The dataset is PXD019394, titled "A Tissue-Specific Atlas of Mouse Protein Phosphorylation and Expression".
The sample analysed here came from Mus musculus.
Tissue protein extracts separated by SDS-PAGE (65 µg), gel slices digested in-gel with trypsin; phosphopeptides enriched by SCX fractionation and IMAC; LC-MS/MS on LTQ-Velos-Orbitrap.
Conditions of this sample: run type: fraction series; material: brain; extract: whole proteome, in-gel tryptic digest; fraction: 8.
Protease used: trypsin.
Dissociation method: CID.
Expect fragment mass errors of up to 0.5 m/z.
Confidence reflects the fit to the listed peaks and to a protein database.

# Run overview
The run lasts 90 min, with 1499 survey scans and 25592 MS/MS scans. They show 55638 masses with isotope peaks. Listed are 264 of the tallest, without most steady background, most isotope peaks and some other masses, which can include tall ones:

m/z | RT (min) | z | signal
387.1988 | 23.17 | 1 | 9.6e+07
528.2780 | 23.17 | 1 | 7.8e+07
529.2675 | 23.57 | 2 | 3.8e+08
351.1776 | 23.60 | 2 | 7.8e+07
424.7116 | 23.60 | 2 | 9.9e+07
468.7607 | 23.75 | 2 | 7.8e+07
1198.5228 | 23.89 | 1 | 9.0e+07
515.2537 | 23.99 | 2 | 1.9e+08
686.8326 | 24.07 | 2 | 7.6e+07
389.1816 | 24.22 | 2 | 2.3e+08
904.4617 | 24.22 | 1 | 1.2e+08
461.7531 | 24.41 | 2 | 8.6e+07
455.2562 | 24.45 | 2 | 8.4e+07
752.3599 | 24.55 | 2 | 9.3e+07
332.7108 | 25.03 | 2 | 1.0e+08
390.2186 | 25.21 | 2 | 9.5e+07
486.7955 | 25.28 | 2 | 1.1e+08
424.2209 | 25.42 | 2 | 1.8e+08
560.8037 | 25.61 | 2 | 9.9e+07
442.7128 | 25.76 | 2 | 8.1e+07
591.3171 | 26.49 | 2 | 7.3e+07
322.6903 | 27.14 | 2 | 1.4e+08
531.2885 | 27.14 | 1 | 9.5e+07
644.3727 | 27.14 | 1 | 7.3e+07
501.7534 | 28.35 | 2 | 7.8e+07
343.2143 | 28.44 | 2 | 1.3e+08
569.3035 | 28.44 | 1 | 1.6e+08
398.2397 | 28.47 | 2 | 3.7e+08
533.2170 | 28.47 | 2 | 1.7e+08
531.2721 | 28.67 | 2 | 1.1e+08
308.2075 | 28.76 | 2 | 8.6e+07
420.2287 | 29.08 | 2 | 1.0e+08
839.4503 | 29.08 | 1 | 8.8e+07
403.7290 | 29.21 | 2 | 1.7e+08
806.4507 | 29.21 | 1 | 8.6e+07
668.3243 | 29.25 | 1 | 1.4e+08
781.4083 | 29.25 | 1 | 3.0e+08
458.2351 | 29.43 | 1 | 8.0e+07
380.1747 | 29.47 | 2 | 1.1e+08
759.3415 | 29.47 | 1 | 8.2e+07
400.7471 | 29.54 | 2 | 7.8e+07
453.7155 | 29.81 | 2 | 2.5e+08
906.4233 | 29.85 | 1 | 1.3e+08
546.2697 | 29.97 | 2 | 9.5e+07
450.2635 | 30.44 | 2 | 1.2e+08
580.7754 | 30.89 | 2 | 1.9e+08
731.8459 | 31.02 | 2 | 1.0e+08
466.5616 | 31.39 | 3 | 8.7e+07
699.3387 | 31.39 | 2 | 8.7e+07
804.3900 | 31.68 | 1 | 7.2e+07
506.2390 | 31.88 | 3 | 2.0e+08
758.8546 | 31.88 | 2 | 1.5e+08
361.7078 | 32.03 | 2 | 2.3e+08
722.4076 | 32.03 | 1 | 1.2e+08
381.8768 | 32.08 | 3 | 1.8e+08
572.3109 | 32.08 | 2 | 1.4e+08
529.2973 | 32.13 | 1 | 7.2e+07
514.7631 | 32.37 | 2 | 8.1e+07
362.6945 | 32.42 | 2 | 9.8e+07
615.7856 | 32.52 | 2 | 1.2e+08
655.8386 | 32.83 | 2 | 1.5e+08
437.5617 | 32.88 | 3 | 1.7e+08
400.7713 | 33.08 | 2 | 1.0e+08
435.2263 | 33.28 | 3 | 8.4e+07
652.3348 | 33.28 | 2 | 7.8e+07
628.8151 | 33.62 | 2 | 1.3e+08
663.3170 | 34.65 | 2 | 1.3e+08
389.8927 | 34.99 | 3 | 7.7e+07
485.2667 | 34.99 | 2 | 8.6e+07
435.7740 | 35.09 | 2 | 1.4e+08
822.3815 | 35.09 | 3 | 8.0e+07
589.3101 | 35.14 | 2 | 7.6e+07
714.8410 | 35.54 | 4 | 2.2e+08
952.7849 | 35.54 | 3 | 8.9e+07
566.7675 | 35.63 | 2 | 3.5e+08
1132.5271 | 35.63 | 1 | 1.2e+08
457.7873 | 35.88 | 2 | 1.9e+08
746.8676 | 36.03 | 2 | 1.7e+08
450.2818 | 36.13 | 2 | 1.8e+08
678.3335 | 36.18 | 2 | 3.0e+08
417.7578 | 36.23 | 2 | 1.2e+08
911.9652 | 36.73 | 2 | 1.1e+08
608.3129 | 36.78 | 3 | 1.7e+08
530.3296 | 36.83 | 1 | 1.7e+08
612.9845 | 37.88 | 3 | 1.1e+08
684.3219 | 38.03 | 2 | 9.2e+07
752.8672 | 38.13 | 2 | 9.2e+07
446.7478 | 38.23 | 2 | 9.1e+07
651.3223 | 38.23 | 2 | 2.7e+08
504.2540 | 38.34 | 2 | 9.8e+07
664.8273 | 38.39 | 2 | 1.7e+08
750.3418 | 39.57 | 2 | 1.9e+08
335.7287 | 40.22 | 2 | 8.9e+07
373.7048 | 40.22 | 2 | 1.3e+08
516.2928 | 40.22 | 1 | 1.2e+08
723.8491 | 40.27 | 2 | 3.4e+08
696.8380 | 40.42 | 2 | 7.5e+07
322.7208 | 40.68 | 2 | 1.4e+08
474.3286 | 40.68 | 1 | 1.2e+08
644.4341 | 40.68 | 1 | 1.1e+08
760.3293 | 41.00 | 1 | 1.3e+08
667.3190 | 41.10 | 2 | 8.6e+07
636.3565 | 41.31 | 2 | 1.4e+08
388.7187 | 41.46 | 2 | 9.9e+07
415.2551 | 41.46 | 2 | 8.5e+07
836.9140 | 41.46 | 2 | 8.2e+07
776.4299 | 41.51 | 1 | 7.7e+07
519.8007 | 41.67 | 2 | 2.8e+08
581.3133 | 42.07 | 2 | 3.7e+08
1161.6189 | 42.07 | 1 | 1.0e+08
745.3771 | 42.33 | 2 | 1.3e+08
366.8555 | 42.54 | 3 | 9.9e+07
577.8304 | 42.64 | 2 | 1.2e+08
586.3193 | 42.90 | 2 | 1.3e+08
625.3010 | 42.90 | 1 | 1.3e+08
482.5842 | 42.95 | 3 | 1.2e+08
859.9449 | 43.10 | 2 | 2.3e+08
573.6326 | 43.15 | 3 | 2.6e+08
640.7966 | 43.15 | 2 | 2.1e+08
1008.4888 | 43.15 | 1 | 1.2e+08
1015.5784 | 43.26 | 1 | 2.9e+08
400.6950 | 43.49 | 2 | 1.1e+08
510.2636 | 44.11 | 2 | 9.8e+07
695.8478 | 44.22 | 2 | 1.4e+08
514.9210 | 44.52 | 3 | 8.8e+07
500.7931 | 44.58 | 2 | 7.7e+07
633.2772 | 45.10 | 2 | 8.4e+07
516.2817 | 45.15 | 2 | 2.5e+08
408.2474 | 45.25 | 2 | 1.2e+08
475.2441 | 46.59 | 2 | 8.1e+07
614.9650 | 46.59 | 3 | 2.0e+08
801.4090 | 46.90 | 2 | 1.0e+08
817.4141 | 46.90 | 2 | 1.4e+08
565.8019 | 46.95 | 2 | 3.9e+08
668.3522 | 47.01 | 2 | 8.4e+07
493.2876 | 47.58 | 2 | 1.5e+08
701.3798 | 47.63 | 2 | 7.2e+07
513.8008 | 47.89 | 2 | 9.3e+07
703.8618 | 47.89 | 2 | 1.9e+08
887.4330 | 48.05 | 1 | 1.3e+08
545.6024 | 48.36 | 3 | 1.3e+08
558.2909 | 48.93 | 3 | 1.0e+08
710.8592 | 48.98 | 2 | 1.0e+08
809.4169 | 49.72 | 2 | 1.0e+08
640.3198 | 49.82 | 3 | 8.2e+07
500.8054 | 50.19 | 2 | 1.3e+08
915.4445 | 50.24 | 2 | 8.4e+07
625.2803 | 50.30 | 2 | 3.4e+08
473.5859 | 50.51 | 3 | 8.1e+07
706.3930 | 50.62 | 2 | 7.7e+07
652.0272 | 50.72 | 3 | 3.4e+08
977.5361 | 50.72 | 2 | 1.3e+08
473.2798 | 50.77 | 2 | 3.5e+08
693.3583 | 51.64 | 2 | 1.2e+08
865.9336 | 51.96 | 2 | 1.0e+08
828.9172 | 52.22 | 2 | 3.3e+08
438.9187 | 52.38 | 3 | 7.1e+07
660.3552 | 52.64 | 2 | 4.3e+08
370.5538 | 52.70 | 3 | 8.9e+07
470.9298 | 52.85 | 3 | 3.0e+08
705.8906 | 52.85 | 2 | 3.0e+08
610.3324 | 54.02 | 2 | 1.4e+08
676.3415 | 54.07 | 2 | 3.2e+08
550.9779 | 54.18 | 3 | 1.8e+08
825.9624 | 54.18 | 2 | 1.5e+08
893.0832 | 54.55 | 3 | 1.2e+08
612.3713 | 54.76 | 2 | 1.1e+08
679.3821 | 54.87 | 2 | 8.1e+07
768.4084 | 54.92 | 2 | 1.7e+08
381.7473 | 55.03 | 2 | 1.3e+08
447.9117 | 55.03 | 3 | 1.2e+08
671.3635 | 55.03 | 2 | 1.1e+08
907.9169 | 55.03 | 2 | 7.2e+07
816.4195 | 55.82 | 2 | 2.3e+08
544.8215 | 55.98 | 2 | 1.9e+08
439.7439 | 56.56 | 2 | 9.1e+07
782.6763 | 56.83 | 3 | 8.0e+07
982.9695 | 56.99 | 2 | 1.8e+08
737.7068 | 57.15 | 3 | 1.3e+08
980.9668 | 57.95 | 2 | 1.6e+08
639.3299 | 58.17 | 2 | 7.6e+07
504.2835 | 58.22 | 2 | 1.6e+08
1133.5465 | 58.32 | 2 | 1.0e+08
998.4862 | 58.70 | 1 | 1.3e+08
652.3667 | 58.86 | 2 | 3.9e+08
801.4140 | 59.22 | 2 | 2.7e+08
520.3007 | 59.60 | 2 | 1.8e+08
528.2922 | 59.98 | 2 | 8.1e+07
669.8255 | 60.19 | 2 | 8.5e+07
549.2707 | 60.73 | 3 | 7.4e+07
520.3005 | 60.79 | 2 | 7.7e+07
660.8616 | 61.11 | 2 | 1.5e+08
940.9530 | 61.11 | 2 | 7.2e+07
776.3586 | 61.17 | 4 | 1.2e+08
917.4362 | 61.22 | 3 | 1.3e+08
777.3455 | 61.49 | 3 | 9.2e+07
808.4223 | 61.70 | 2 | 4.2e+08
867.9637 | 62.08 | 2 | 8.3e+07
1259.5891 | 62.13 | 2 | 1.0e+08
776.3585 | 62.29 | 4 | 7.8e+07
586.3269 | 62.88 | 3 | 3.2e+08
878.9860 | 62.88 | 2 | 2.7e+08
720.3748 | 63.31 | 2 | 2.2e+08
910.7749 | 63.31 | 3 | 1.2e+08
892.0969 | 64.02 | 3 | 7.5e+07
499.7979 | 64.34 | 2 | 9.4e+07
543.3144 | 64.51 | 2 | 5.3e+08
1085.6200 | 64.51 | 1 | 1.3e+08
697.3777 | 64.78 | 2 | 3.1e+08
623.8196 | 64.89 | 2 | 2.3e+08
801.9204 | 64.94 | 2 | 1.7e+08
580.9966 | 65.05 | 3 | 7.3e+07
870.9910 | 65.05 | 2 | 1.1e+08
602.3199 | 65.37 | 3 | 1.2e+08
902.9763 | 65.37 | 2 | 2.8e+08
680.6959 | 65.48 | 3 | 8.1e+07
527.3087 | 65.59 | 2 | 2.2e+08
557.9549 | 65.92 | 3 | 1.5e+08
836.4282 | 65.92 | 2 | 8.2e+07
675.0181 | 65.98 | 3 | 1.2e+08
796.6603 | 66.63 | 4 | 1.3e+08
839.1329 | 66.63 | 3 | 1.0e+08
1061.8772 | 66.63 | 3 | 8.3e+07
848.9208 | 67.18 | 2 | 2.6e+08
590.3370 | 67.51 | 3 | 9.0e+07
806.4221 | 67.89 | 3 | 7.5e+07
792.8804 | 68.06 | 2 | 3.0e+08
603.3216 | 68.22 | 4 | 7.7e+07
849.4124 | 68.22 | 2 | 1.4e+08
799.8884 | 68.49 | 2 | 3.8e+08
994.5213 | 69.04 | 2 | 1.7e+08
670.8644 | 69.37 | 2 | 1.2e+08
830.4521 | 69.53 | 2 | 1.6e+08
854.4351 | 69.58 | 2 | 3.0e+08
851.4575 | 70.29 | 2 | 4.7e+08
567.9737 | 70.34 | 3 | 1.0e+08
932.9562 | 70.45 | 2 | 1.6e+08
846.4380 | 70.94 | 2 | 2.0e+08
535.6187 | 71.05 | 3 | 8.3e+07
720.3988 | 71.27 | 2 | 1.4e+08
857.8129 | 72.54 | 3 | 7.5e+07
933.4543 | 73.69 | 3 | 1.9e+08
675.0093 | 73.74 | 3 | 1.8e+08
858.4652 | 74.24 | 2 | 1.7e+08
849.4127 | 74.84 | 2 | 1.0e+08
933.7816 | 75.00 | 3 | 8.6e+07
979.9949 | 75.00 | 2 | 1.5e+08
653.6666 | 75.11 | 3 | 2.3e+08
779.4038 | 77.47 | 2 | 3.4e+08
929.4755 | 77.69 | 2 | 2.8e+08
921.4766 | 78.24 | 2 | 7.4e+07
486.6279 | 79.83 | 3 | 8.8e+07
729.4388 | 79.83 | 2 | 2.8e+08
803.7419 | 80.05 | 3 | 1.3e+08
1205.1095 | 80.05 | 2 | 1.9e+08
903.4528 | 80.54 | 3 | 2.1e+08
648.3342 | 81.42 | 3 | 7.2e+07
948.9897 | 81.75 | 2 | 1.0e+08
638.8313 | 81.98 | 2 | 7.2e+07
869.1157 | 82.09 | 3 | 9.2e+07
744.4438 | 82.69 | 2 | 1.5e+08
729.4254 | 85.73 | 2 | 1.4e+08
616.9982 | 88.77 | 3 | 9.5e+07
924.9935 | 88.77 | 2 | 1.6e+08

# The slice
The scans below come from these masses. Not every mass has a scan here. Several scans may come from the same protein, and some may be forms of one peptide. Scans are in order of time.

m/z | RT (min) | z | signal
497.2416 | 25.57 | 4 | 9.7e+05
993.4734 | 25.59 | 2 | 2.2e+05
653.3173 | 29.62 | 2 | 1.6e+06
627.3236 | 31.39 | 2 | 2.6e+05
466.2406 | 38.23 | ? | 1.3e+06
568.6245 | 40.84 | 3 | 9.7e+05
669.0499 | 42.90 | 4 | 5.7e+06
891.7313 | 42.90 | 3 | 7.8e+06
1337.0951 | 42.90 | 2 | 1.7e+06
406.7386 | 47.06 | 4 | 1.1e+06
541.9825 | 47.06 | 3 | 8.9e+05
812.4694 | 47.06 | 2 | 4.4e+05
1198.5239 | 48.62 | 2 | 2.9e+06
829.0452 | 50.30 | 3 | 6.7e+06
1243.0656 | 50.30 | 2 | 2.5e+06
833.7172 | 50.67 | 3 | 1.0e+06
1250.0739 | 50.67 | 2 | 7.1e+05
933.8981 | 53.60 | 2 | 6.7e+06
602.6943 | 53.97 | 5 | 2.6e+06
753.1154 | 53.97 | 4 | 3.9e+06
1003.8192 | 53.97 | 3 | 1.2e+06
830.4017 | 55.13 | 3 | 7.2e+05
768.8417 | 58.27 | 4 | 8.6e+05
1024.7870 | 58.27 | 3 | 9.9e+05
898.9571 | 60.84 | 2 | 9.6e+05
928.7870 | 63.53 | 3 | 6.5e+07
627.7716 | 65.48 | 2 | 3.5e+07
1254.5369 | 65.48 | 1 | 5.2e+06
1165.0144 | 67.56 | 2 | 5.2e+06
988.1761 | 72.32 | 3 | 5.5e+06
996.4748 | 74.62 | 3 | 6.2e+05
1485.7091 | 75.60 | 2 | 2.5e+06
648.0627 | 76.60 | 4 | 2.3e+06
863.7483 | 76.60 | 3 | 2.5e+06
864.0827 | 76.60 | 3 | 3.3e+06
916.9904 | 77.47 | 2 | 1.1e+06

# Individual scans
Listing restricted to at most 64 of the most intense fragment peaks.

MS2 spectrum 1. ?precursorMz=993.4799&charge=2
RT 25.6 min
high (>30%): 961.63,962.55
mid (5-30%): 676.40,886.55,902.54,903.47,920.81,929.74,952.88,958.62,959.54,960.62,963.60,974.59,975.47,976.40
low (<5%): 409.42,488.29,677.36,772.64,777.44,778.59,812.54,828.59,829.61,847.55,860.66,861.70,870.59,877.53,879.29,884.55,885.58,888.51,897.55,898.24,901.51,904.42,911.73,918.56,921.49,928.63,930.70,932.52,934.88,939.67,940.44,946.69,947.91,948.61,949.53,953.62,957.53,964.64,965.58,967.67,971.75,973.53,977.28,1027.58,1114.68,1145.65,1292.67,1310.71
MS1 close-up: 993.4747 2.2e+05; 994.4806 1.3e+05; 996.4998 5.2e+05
Best match: KHNNC[Carbamidomethyl]M[Oxidation]ASHLTPAVYAR
Posterior probability: 90%
Explained peaks: {"676.40": "y6", "777.44": "y7", "929.74": "y16^2", "959.54": "b8", "677.36": "y6+i", "778.59": "y7+i"}

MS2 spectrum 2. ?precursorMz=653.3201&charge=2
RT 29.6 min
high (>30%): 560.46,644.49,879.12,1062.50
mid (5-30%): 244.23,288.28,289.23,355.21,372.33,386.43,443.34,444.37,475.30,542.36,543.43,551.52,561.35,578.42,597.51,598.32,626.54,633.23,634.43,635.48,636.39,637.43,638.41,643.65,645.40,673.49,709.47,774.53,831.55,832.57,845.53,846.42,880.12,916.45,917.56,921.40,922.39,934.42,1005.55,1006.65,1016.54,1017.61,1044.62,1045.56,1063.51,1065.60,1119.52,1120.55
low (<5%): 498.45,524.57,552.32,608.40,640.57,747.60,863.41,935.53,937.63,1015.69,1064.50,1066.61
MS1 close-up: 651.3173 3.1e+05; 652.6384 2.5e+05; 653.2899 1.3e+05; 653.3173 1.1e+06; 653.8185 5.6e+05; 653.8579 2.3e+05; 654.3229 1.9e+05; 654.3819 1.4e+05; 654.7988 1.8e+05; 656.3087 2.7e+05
Best match: SVNC[Propionamide]GTMVAQPK
Posterior probability: 90%
Explained peaks: {"244.23": "y2", "372.33": "y3", "443.34": "y4", "542.36": "y5", "673.49": "y6", "774.53": "y7", "831.55": "y8", "1005.55": "y9", "1119.52": "y10", "560.46": "y10^2", "475.30": "b4", "633.23": "b6", "863.41": "b8", "934.42": "b9", "1062.50": "b10", "355.21": "y3-NH3", "551.52": "y10-H2O^2", "845.53": "b8-H2O", "846.42": "b8-NH3", "916.45": "b9-H2O", "1044.62": "b10-H2O", "1045.56": "b10-NH3", "644.49": "parent-H2O^2", "444.37": "y4+i", "543.43": "y5+i", "832.57": "y8+i", "935.53": "b9+i", "1006.65": "y9+i", "1063.51": "b10+i", "1120.55": "y10+i"}

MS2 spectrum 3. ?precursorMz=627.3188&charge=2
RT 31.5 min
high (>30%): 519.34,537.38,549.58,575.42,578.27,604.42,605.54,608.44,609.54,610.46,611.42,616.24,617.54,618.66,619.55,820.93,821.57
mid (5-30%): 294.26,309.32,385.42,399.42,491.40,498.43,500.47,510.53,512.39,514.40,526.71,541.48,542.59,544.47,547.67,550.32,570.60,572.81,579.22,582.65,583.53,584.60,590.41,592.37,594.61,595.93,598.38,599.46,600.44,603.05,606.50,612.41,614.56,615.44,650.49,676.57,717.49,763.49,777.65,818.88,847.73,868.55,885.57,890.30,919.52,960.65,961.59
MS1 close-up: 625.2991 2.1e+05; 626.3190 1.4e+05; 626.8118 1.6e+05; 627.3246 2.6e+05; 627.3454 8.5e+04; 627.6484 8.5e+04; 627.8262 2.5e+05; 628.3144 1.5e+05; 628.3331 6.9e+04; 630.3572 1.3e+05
Best match: VGHNEIIGVC[Carbamidomethyl]R
Posterior probability: 90%
Explained peaks: {"491.40": "y4", "604.42": "y5", "717.49": "y6", "960.65": "y8", "549.58": "y9^2", "578.27": "y10^2", "294.26": "b3", "537.38": "b5", "650.49": "b6", "763.49": "b7", "519.34": "b5-H2O", "618.66": "parent-H2O^2", "961.59": "y8+i"}

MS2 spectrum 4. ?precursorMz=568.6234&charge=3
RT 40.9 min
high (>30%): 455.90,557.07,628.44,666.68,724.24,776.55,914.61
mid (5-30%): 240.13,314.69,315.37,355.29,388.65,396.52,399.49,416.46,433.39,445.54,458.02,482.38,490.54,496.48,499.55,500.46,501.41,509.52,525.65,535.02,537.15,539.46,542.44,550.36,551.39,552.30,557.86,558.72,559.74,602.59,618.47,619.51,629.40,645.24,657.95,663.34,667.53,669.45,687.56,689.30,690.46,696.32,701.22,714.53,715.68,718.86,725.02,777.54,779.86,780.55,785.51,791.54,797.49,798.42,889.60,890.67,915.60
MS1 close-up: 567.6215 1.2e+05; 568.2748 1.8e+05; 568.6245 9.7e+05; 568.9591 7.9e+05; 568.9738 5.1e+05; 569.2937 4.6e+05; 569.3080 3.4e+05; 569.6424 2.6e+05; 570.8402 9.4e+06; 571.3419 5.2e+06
Best match: KKADGSDLISADAEQR
Posterior probability: 99%
Explained peaks: {"618.47": "y5", "776.55": "y7", "889.60": "y8", "445.54": "y8^2", "559.74": "y10^2", "724.24": "y14^2", "482.38": "b5-H2O", "399.49": "b8-H2O^2", "455.90": "b9-H2O^2", "499.55": "b10-H2O^2", "535.02": "b11-H2O^2", "689.30": "y6 or y13^2", "777.54": "y7+i", "890.67": "y8+i"}

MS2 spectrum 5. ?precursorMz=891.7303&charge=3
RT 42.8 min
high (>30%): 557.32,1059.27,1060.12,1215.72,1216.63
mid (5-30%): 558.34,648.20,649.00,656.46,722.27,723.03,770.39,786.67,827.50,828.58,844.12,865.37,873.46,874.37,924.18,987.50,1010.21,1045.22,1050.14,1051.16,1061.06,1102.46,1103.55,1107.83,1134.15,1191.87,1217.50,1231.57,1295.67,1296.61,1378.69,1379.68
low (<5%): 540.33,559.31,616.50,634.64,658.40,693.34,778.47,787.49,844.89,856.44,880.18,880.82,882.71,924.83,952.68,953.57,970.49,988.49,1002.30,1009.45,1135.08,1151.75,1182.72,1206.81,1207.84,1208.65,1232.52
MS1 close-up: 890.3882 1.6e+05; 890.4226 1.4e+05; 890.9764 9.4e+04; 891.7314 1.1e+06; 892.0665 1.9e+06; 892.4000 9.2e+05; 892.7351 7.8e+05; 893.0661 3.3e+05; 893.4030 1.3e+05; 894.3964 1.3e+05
Best match: YKDSAQKDDMIFEDC[Carbamidomethyl]GNVPSEPK
Posterior probability: 99%
Explained peaks: {"557.32": "y5", "656.46": "y6", "770.39": "y7", "827.50": "y8", "987.50": "y9", "1102.46": "y10", "1231.57": "y11", "1378.69": "y12", "1134.15": "y20^2", "1191.87": "y21^2", "693.34": "b6", "1295.67": "b11", "722.27": "b12^2", "786.67": "b13^2", "844.12": "b14^2", "1009.45": "b17^2", "1059.27": "b18^2", "1215.72": "b21^2", "540.33": "y5-NH3", "970.49": "y9-NH3", "1050.14": "b18-H2O^2", "558.34": "y5+i", "828.58": "y8+i", "988.49": "y9+i", "1103.55": "y10+i", "1232.52": "y11+i", "1296.61": "b11+i", "1379.68": "y12+i"}

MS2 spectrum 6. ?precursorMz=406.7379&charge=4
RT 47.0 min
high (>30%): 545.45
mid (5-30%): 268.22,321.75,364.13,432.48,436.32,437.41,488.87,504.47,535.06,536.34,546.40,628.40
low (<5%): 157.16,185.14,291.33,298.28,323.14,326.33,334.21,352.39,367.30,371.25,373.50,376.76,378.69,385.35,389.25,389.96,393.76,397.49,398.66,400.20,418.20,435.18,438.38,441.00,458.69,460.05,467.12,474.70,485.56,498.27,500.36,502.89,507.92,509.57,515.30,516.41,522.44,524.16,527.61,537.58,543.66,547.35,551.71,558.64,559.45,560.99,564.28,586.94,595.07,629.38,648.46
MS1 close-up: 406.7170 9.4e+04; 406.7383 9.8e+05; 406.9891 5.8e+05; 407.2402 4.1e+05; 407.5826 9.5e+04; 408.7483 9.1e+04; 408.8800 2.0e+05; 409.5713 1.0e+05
Best match: HANIVLLHDIIHTK
Posterior probability: 99%
Explained peaks: {"385.35": "y3", "432.48": "y7^2", "488.87": "y8^2", "545.45": "y9^2", "595.07": "y10^2", "323.14": "b3", "436.32": "b4", "268.22": "b5^2", "437.41": "b4+i"}

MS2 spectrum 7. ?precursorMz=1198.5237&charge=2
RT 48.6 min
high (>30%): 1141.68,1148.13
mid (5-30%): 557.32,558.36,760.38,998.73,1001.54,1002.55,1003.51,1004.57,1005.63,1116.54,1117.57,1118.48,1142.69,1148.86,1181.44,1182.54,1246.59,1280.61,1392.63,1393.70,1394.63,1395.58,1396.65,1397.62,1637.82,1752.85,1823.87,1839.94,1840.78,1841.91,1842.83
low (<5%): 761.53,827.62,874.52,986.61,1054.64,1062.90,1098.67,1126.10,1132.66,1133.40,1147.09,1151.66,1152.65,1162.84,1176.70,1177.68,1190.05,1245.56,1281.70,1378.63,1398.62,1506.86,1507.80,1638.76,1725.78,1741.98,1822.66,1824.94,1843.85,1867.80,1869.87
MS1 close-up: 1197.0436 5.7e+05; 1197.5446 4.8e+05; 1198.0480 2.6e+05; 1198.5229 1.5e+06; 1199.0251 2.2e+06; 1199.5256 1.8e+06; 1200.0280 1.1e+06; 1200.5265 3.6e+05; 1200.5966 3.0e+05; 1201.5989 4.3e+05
Best match: DSAQKDDMIFEDC[Propionamide]GNVPSEPK
Posterior probability: 40%
Other candidates: none of these 60%
Explained peaks: {"557.32": "y5", "1001.54": "y9", "1116.54": "y10", "1245.56": "y11", "1392.63": "y12", "760.38": "b7", "1004.57": "b9", "1151.66": "b10", "1280.61": "b11", "1395.58": "b12", "1839.94": "b16", "1098.67": "y10-H2O", "986.61": "b9-H2O", "1378.63": "b12-NH3", "761.53": "b7+i", "1281.70": "b11+i"}

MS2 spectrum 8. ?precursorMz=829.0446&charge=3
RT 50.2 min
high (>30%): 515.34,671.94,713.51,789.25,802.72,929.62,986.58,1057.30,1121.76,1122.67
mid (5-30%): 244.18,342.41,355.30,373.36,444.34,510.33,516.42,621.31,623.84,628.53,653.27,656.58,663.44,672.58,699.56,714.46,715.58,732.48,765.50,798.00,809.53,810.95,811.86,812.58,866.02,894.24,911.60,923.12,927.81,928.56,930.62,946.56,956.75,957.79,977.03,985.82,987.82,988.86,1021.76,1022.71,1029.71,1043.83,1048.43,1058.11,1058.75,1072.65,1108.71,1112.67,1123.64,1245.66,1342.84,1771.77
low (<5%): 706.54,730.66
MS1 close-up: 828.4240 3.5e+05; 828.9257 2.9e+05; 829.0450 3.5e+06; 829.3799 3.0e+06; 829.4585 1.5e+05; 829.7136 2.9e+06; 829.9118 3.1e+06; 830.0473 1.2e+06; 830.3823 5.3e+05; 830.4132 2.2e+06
Best match: KAAAPAPEEEMDEC[Carbamidomethyl]EQALAAEPK
Posterior probability: 99%
Explained peaks: {"244.18": "y2", "373.36": "y3", "444.34": "y4", "515.34": "y5", "628.53": "y6", "699.56": "y7", "956.75": "y9", "1245.66": "y11", "810.95": "y14^2", "988.86": "y17^2", "1072.65": "y19^2", "342.41": "b4", "510.33": "b6", "765.50": "b14^2", "894.24": "b16^2", "929.62": "b17^2", "985.82": "b18^2", "1021.76": "b19^2", "1057.30": "b20^2", "1121.76": "b21^2", "355.30": "y3-H2O", "809.53": "y8-H2O", "1342.84": "y12-H2O", "671.94": "y12-H2O^2", "977.03": "b18-H2O^2", "1112.67": "b21-H2O^2", "1048.43": "b20-H2O^2 or b20-NH3^2", "516.42": "y5+i"}

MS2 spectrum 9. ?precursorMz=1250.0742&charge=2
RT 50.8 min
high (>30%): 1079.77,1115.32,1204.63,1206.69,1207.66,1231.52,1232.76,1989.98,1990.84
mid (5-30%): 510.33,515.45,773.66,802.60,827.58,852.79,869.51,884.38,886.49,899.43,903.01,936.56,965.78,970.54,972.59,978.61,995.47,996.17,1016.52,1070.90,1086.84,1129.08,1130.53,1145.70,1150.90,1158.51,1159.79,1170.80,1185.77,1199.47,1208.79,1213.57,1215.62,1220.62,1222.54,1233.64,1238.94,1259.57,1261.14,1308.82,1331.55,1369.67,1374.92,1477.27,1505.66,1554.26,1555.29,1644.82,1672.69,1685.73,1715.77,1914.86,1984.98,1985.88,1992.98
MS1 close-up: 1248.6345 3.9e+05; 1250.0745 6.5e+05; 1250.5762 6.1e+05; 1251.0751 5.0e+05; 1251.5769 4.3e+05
Relative to scan 8, this peptide measures about 14.02 Da heavier. Shared peaks include that scan's b6 and y5. Shifted by that mass, divided by the ion's charge: scan 8's b17^2 to 936.56, y9 to 970.54, y11 to 1259.57, y17^2 to 995.47, y19^2 to 1079.77.
Best match: KAAAPAPEEEMDEC[Carbamidomethyl]E[Methyl]QALAAEPK
Posterior probability: 90%
Explained peaks: {"515.45": "y5", "827.58": "y8", "970.54": "y9", "1130.53": "y10", "1259.57": "y11", "1505.66": "y13", "1989.98": "y17", "995.47": "y17^2", "1079.77": "y19^2", "1115.32": "y20^2", "510.33": "b6", "1369.67": "b13", "1672.69": "b15", "936.56": "b17^2", "1984.98": "b18", "1222.54": "b12-H2O", "1985.88": "b18+i", "1990.84": "y17+i"}

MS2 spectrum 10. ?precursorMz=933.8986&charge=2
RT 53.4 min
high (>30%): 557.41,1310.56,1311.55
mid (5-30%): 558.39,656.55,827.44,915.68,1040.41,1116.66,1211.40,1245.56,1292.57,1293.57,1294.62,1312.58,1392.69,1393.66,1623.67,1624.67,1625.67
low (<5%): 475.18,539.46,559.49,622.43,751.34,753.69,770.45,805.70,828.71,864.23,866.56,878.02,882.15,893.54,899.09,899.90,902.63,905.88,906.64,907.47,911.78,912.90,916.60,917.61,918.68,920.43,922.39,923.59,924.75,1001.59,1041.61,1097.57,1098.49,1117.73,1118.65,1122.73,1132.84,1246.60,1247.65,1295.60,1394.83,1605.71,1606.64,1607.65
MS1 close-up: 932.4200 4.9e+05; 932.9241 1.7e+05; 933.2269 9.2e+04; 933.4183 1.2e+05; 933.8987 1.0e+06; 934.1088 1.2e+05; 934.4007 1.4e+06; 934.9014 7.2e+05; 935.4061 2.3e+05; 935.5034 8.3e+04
Relative to scan 5, this peptide measures about 806.39 Da lighter. Recurring here: that scan's y5, y6, y7 and y8.
Best match: DDMIFEDC[Propionamide]GNVPSEPK
Posterior probability: 90%
Explained peaks: {"557.41": "y5", "656.55": "y6", "770.45": "y7", "827.44": "y8", "1001.59": "y9", "1116.66": "y10", "1245.56": "y11", "1392.69": "y12", "475.18": "b4", "622.43": "b5", "751.34": "b6", "1040.41": "b8", "1097.57": "b9", "1211.40": "b10", "1310.56": "b11", "1623.67": "b14", "1292.57": "b11-H2O", "1293.57": "b11-NH3", "1605.71": "b14-H2O", "558.39": "y5+i", "1117.73": "y10+i", "1246.60": "y11+i", "1294.62": "b11-NH3+i", "1311.55": "b11+i", "1393.66": "y12+i", "1624.67": "b14+i"}

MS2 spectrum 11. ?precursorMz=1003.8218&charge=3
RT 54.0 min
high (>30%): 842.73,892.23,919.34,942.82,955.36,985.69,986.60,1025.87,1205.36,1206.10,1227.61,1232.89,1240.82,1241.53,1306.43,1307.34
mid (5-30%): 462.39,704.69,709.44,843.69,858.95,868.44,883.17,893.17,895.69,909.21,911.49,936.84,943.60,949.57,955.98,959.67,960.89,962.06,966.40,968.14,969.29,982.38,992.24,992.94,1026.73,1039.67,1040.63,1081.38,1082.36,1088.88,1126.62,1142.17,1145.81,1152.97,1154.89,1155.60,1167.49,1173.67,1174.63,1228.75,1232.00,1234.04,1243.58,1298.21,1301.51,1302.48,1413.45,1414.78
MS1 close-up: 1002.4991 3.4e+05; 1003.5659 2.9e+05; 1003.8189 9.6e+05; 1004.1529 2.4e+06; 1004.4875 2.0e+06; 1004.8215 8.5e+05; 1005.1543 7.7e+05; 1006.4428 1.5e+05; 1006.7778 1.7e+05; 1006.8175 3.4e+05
Best match: LATLMATEEGRPHFEVTSGSSVYHFDK
Posterior probability: 99%
Explained peaks: {"709.44": "y5", "982.38": "y8", "1039.67": "y9", "1126.62": "y10", "1227.61": "y11", "919.34": "y16^2", "1025.87": "y18^2", "1154.89": "y20^2", "1205.36": "y21^2", "1240.82": "y22^2", "1306.43": "y23^2", "1413.45": "y25^2", "966.40": "y26^3", "1173.67": "b11", "704.69": "b13^2", "842.73": "b15^2", "892.23": "b16^2", "985.69": "b18^2", "1232.89": "b23^2", "1301.51": "b24^2", "955.36": "b26^3", "1155.60": "b11-H2O", "883.17": "b16-H2O^2", "1142.17": "b22-H2O^2", "942.82": "b17^2 or y25^3", "1174.63": "b11+i", "1228.75": "y11+i"}

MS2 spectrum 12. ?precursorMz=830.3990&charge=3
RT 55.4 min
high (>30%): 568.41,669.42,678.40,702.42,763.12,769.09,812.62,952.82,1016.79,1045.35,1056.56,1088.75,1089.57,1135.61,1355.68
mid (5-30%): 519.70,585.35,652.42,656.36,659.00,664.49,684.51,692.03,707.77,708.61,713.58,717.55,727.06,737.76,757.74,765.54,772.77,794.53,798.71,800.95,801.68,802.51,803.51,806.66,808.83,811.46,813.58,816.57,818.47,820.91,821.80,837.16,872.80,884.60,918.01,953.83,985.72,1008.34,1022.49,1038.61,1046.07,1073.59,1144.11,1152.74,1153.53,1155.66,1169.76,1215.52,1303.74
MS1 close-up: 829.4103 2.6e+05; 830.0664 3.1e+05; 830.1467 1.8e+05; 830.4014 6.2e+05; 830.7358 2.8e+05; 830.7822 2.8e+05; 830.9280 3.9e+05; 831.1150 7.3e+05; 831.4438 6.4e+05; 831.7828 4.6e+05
Best match: ALQSGQC[Carbamidomethyl]AGAALDVFTEEPPRDR with an M+1 precursor
Posterior probability: 70%
Other candidates: none of these 30%
Explained peaks: {"737.76": "y12^2", "772.77": "y13^2", "808.83": "y14^2", "837.16": "y15^2", "872.80": "y16^2", "952.82": "y17^2", "1016.79": "y18^2", "678.40": "y18^3", "1045.35": "y19^2", "1088.75": "y20^2", "1152.74": "y21^2", "806.66": "y22^3", "585.35": "b6", "769.09": "y21^3 or y6"}

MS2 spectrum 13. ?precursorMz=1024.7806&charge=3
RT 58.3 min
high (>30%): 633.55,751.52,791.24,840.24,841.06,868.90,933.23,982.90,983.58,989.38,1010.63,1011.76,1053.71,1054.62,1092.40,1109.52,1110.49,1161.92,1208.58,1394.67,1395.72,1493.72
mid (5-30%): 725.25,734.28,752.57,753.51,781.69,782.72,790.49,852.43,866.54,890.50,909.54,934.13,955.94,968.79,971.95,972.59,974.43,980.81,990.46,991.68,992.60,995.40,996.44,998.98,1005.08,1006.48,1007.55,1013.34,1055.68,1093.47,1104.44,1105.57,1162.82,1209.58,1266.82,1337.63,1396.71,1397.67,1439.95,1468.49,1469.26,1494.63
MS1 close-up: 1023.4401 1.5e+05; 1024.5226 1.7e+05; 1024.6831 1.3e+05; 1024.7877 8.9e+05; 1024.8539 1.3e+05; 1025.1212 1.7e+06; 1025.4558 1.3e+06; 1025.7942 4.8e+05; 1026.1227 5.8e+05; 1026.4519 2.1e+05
Best match: HGVC[Carbamidomethyl]WIHYPDGGSLVGEVNEDGEMTGEK
Posterior probability: 90%
Explained peaks: {"751.52": "y7", "866.54": "y8", "995.40": "y9", "1109.52": "y10", "1208.58": "y11", "1337.63": "y12", "1394.67": "y13", "1493.72": "y14", "1010.63": "y20^2", "1092.40": "y21^2", "1439.95": "y26^2", "1468.49": "y27^2", "753.51": "b6", "890.50": "b7", "633.55": "b10^2", "790.49": "b14^2", "840.24": "b15^2", "868.90": "b16^2", "933.23": "b17^2", "982.90": "b18^2", "1161.92": "b21^2", "752.57": "y7+i", "996.44": "y9+i", "1110.49": "y10+i", "1209.58": "y11+i", "1395.72": "y13+i", "1494.63": "y14+i"}

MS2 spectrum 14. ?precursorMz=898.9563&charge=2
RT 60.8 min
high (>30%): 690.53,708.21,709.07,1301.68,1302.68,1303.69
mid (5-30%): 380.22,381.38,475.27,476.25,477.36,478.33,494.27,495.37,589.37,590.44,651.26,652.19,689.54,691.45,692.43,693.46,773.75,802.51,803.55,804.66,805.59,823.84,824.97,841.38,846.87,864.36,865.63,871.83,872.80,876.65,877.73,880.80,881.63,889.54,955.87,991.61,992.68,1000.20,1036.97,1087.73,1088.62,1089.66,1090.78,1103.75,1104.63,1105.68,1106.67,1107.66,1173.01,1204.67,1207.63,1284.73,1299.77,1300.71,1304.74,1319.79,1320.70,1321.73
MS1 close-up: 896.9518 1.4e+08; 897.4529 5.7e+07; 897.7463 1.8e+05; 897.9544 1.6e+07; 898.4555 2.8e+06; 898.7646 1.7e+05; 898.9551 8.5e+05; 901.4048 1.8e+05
Best match: no confident match

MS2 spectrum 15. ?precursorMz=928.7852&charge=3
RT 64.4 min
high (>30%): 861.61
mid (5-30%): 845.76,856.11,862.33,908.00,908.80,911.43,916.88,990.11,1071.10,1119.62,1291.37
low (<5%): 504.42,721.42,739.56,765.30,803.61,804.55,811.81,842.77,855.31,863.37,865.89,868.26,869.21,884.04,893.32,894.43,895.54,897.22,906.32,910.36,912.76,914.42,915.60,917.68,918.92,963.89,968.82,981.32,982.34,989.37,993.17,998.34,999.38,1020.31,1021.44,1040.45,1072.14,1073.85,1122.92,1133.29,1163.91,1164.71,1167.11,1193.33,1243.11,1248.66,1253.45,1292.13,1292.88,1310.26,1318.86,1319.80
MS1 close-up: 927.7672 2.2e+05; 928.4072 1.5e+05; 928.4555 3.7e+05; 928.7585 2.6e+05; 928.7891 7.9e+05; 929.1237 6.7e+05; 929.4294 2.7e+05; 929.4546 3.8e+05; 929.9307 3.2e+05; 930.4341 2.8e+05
Best match: TTPTGWTLDQC[Carbamidomethyl]IQTGVDN[Deamidated]PGHPFIK
Posterior probability: 65%
Other candidates: TTPTGWTLDQC[Carbamidomethyl]IQ[Deamidated]TGVDNPGHPFIK 5%; none of these 30%
Explained peaks for the leading candidate: {"910.36": "y8", "963.89": "y17^2", "1071.10": "y19^2", "1243.11": "y22^2", "1291.37": "y23^2", "861.61": "y23^3"}

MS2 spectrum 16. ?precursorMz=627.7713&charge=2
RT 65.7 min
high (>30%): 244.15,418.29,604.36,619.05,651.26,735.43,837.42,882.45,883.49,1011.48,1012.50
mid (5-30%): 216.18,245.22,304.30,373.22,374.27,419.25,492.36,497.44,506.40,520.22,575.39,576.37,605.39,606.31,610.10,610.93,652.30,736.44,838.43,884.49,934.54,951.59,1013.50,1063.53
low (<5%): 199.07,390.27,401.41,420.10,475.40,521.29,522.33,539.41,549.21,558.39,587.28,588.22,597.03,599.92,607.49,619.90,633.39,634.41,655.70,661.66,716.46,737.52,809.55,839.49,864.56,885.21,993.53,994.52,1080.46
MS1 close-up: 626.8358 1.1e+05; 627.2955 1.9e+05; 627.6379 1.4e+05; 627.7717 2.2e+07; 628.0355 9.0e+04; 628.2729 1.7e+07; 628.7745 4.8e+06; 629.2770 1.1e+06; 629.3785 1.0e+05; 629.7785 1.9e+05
Best match: GWEFMWNER
Posterior probability: 99%
Explained peaks: {"304.30": "y2", "418.29": "y3", "604.36": "y4", "735.43": "y5", "882.45": "y6", "1011.48": "y7", "506.40": "y7^2", "244.15": "b2", "373.22": "b3", "520.22": "b4", "651.26": "b5", "837.42": "b6", "951.59": "b7", "1080.46": "b8", "587.28": "y4-NH3", "993.53": "y7-H2O", "994.52": "y7-NH3", "633.39": "b5-H2O", "1063.53": "b8-NH3", "216.18": "a2", "619.05": "parent-H2O^2", "374.27": "b3+i", "419.25": "y3+i", "521.29": "b4+i", "605.39": "y4+i", "652.30": "b5+i", "736.44": "y5+i", "838.43": "b6+i", "883.49": "y6+i", "1012.50": "y7+i"}

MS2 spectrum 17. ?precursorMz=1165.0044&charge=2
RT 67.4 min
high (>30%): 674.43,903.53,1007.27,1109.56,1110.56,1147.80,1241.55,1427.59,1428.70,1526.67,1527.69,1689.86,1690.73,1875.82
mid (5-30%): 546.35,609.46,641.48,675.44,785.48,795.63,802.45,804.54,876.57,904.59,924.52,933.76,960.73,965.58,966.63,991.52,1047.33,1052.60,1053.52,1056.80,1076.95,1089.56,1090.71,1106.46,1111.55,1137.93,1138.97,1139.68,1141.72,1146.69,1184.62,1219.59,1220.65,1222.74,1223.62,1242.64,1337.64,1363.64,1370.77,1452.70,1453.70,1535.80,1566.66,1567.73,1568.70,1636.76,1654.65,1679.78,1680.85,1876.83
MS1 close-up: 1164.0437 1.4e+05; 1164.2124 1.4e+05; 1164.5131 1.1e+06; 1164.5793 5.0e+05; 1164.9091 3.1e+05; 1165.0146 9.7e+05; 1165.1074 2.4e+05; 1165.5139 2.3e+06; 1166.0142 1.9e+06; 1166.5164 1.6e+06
Best match: AFEDWLNDDLGSYQGAQENR with an M+1 precursor
Posterior probability: 90%
Explained peaks: {"546.35": "y4", "674.43": "y6", "802.45": "y7", "965.58": "y8", "1052.60": "y9", "1109.56": "y10", "1222.74": "y11", "1337.64": "y12", "1452.70": "y13", "1566.66": "y14", "1679.78": "y15", "933.76": "y16^2", "876.57": "b7", "991.52": "b8", "1106.46": "b9", "1219.59": "b10", "1363.64": "b12", "1526.67": "b13", "1654.65": "b14", "785.48": "y7-NH3", "1089.56": "b9-NH3", "1636.76": "b14-H2O", "675.44": "y6+i", "966.63": "y8+i", "1090.71": "b9-NH3+i", "1110.56": "y10+i", "1220.65": "b10+i", "1453.70": "y13+i", "1527.69": "b13+i", "1567.73": "y14+i", "1680.85": "y15+i"}

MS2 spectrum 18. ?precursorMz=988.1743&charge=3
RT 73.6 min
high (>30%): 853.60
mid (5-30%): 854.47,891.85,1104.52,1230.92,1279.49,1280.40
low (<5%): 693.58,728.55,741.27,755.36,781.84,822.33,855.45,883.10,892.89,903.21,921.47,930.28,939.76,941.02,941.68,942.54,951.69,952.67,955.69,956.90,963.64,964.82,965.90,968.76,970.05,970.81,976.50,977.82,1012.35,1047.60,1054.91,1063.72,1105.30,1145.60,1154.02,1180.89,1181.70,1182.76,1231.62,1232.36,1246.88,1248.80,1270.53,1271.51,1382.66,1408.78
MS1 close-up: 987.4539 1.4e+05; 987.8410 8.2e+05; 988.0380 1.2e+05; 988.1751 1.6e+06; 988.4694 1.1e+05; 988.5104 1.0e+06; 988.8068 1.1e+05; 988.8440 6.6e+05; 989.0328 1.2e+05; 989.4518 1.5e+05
Best match: unassigned

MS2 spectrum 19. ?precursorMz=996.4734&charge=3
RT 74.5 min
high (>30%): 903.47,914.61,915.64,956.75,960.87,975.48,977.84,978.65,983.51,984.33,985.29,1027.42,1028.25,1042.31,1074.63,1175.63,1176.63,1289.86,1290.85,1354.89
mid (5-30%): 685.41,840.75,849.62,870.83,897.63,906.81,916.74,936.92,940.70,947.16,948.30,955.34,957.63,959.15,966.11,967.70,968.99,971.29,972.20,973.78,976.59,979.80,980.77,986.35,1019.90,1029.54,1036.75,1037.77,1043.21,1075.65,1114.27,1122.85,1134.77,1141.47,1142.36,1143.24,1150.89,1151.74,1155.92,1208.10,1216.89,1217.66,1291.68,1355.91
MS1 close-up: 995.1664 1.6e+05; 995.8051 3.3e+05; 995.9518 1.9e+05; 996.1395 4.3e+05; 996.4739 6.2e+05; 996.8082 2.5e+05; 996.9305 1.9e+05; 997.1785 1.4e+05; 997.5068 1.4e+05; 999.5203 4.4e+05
Best match: not identified

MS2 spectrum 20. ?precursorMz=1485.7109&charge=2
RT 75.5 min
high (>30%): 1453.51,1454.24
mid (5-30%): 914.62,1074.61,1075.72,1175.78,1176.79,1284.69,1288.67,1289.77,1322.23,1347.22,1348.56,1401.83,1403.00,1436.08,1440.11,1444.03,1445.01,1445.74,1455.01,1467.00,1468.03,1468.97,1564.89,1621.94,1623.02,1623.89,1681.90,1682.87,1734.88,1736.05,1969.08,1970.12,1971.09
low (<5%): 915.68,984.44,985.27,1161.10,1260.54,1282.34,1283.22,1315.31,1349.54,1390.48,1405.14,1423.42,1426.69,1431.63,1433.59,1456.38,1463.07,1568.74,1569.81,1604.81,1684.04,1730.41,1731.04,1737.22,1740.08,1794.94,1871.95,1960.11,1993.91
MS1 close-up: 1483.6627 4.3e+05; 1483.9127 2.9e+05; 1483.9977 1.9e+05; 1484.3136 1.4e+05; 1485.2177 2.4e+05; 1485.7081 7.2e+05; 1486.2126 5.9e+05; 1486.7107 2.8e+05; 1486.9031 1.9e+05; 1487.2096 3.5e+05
Best match: NYEFM[Oxidation]WNPHLGYILTC[Carbamidomethyl]PSNLGTGLR with an M+1 precursor
Posterior probability: 90%
Explained peaks: {"914.62": "y9", "1074.61": "y10", "1175.78": "y11", "1288.67": "y12", "1401.83": "y13", "1564.89": "y14", "1621.94": "y15", "1734.88": "y16", "1871.95": "y17", "1969.08": "y18", "985.27": "y18^2", "1282.34": "y22^2", "1348.56": "b10", "1568.74": "b12", "1681.90": "b13", "1794.94": "b14", "1604.81": "y15-NH3", "984.44": "b7-NH3", "915.68": "y9+i", "1075.72": "y10+i", "1176.79": "y11+i", "1289.77": "y12+i", "1349.54": "b10+i", "1403.00": "y13+i", "1623.02": "y15+i", "1682.87": "b13+i", "1736.05": "y16+i", "1970.12": "y18+i"}

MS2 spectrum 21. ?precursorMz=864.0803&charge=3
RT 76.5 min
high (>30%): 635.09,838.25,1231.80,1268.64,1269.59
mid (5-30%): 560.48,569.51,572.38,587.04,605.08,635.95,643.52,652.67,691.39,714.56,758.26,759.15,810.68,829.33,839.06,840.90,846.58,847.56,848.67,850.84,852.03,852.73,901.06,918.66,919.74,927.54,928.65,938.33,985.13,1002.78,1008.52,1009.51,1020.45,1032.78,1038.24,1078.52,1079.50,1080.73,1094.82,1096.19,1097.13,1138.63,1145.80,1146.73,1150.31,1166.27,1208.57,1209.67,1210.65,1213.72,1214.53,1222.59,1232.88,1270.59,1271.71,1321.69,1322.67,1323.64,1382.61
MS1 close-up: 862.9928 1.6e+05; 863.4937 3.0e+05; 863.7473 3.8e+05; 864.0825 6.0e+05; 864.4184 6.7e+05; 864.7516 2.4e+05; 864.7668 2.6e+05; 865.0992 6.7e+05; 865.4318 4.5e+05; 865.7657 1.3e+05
Best match: unassigned

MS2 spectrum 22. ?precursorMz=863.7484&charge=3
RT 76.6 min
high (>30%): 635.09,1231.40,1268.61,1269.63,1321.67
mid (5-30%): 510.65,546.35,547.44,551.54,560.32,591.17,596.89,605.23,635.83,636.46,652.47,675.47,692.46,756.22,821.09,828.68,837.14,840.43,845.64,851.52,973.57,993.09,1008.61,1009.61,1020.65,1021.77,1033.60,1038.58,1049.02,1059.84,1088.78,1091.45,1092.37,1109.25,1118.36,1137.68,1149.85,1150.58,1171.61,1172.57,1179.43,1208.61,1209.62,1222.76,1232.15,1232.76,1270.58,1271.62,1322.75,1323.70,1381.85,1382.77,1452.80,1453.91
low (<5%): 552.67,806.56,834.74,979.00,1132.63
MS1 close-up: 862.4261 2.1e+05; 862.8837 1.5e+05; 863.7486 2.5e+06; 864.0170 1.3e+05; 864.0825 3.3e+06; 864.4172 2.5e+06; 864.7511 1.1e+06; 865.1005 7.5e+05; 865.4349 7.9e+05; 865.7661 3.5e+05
Best match: KYSNEDTLSVALPYFWEHFDK
Posterior probability: 99%
Explained peaks: {"546.35": "y4", "675.47": "y5", "1008.61": "y7", "1171.61": "y8", "1268.61": "y9", "635.09": "y9^2", "1381.85": "y10", "1452.80": "y11", "1049.02": "y17^2", "1149.85": "y19^2", "1231.40": "y20^2", "1038.58": "b9", "1137.68": "b10", "1208.61": "b11", "1321.67": "b12", "560.32": "b10-H2O^2", "652.47": "b12-H2O^2", "1172.57": "y8+i", "1209.62": "b11+i", "1269.63": "y9+i", "1322.75": "b12+i", "1453.91": "y11+i"}

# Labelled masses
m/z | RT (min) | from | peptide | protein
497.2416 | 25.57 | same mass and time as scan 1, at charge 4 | KHNNC[Carbamidomethyl]M[Oxidation]ASHLTPAVYAR | Ckmt1
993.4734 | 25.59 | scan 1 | KHNNC[Carbamidomethyl]M[Oxidation]ASHLTPAVYAR | Ckmt1
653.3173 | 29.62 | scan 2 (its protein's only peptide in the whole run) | SVNC[Propionamide]GTMVAQPK | Septin7 (rests on one peptide)
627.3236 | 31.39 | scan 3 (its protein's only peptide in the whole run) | VGHNEIIGVC[Carbamidomethyl]R | Syt6 (rests on one peptide)
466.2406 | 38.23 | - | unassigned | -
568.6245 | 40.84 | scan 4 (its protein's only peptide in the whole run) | KKADGSDLISADAEQR | Pex5l (rests on one peptide)
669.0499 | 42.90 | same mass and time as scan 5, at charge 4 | YKDSAQKDDMIFEDC[Carbamidomethyl]GNVPSEPK | Atp1b1
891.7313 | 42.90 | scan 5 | YKDSAQKDDMIFEDC[Carbamidomethyl]GNVPSEPK | Atp1b1
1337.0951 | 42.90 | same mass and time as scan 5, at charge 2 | YKDSAQKDDMIFEDC[Carbamidomethyl]GNVPSEPK | Atp1b1
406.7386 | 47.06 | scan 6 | HANIVLLHDIIHTK | Cdk14
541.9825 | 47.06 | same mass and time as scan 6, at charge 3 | HANIVLLHDIIHTK | Cdk14
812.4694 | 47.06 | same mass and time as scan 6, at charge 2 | HANIVLLHDIIHTK | Cdk14
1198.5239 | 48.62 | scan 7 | DSAQKDDMIFEDC[Propionamide]GNVPSEPK (only a guess) | Atp1b1, if the peptide is right
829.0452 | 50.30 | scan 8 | KAAAPAPEEEMDEC[Carbamidomethyl]EQALAAEPK | Eef1g
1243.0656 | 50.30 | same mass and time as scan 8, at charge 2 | KAAAPAPEEEMDEC[Carbamidomethyl]EQALAAEPK | Eef1g
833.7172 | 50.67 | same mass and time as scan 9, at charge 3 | KAAAPAPEEEMDEC[Carbamidomethyl]E[Methyl]QALAAEPK | Eef1g
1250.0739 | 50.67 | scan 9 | KAAAPAPEEEMDEC[Carbamidomethyl]E[Methyl]QALAAEPK | Eef1g
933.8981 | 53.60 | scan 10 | DDMIFEDC[Propionamide]GNVPSEPK | Atp1b1
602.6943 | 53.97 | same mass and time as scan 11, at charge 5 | LATLMATEEGRPHFEVTSGSSVYHFDK | Setd7
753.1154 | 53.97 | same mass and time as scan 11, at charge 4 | LATLMATEEGRPHFEVTSGSSVYHFDK | Setd7
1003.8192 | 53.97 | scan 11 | LATLMATEEGRPHFEVTSGSSVYHFDK | Setd7
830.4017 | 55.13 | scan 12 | ALQSGQC[Carbamidomethyl]AGAALDVFTEEPPRDR with an M+1 precursor (uncertain) | Phgdh, if the peptide is right
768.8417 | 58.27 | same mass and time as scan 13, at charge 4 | HGVC[Carbamidomethyl]WIHYPDGGSLVGEVNEDGEMTGEK | Setd7
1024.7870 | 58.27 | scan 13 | HGVC[Carbamidomethyl]WIHYPDGGSLVGEVNEDGEMTGEK | Setd7
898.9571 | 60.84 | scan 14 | unassigned | -
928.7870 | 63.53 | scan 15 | TTPTGWTLDQC[Carbamidomethyl]IQTGVDN[Deamidated]PGHPFIK (uncertain) | Ckmt1, if the peptide is right
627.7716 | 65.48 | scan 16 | GWEFMWNER | Ckmt1 (or a close relative)
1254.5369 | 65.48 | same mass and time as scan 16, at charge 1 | GWEFMWNER | Ckmt1 (or a close relative)
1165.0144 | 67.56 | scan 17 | AFEDWLNDDLGSYQGAQENR with an M+1 precursor | Arfgap1
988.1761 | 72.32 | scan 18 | unassigned | -
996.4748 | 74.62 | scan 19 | unassigned | -
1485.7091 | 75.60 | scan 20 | NYEFM[Oxidation]WNPHLGYILTC[Carbamidomethyl]PSNLGTGLR with an M+1 precursor | Ckb
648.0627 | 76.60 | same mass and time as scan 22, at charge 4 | KYSNEDTLSVALPYFWEHFDK | Eef1g
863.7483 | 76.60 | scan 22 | KYSNEDTLSVALPYFWEHFDK | Eef1g
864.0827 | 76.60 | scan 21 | unassigned | -
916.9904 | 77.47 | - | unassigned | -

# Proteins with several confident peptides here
- Scans 1 and 16: 2 peptides of Creatine kinase U-type, mitochondrial (Ckmt1, P30275). These scans cover residues 59-75 and 302-310 of its 418 residues. 1 of the peptides could also come from a close relative. Scan 15 may belong here too.
- Scans 5 and 10: 2 peptides of Sodium/potassium-transporting ATPase subunit beta-1 (Atp1b1, P14094). These scans cover residues 112-134 of its 304 residues. Scan 7 may belong here too.
- Scans 8, 9 and 22: 2 peptides of Elongation factor 1-gamma (Eef1g, Q9D8N0). These scans cover residues 253-275 and 296-316 of its 437 residues.
- Scans 11 and 13: 2 peptides of Histone-lysine N-methyltransferase SETD7 (Setd7, Q8VHL1). These scans cover residues 116-143 and 169-195 of its 366 residues.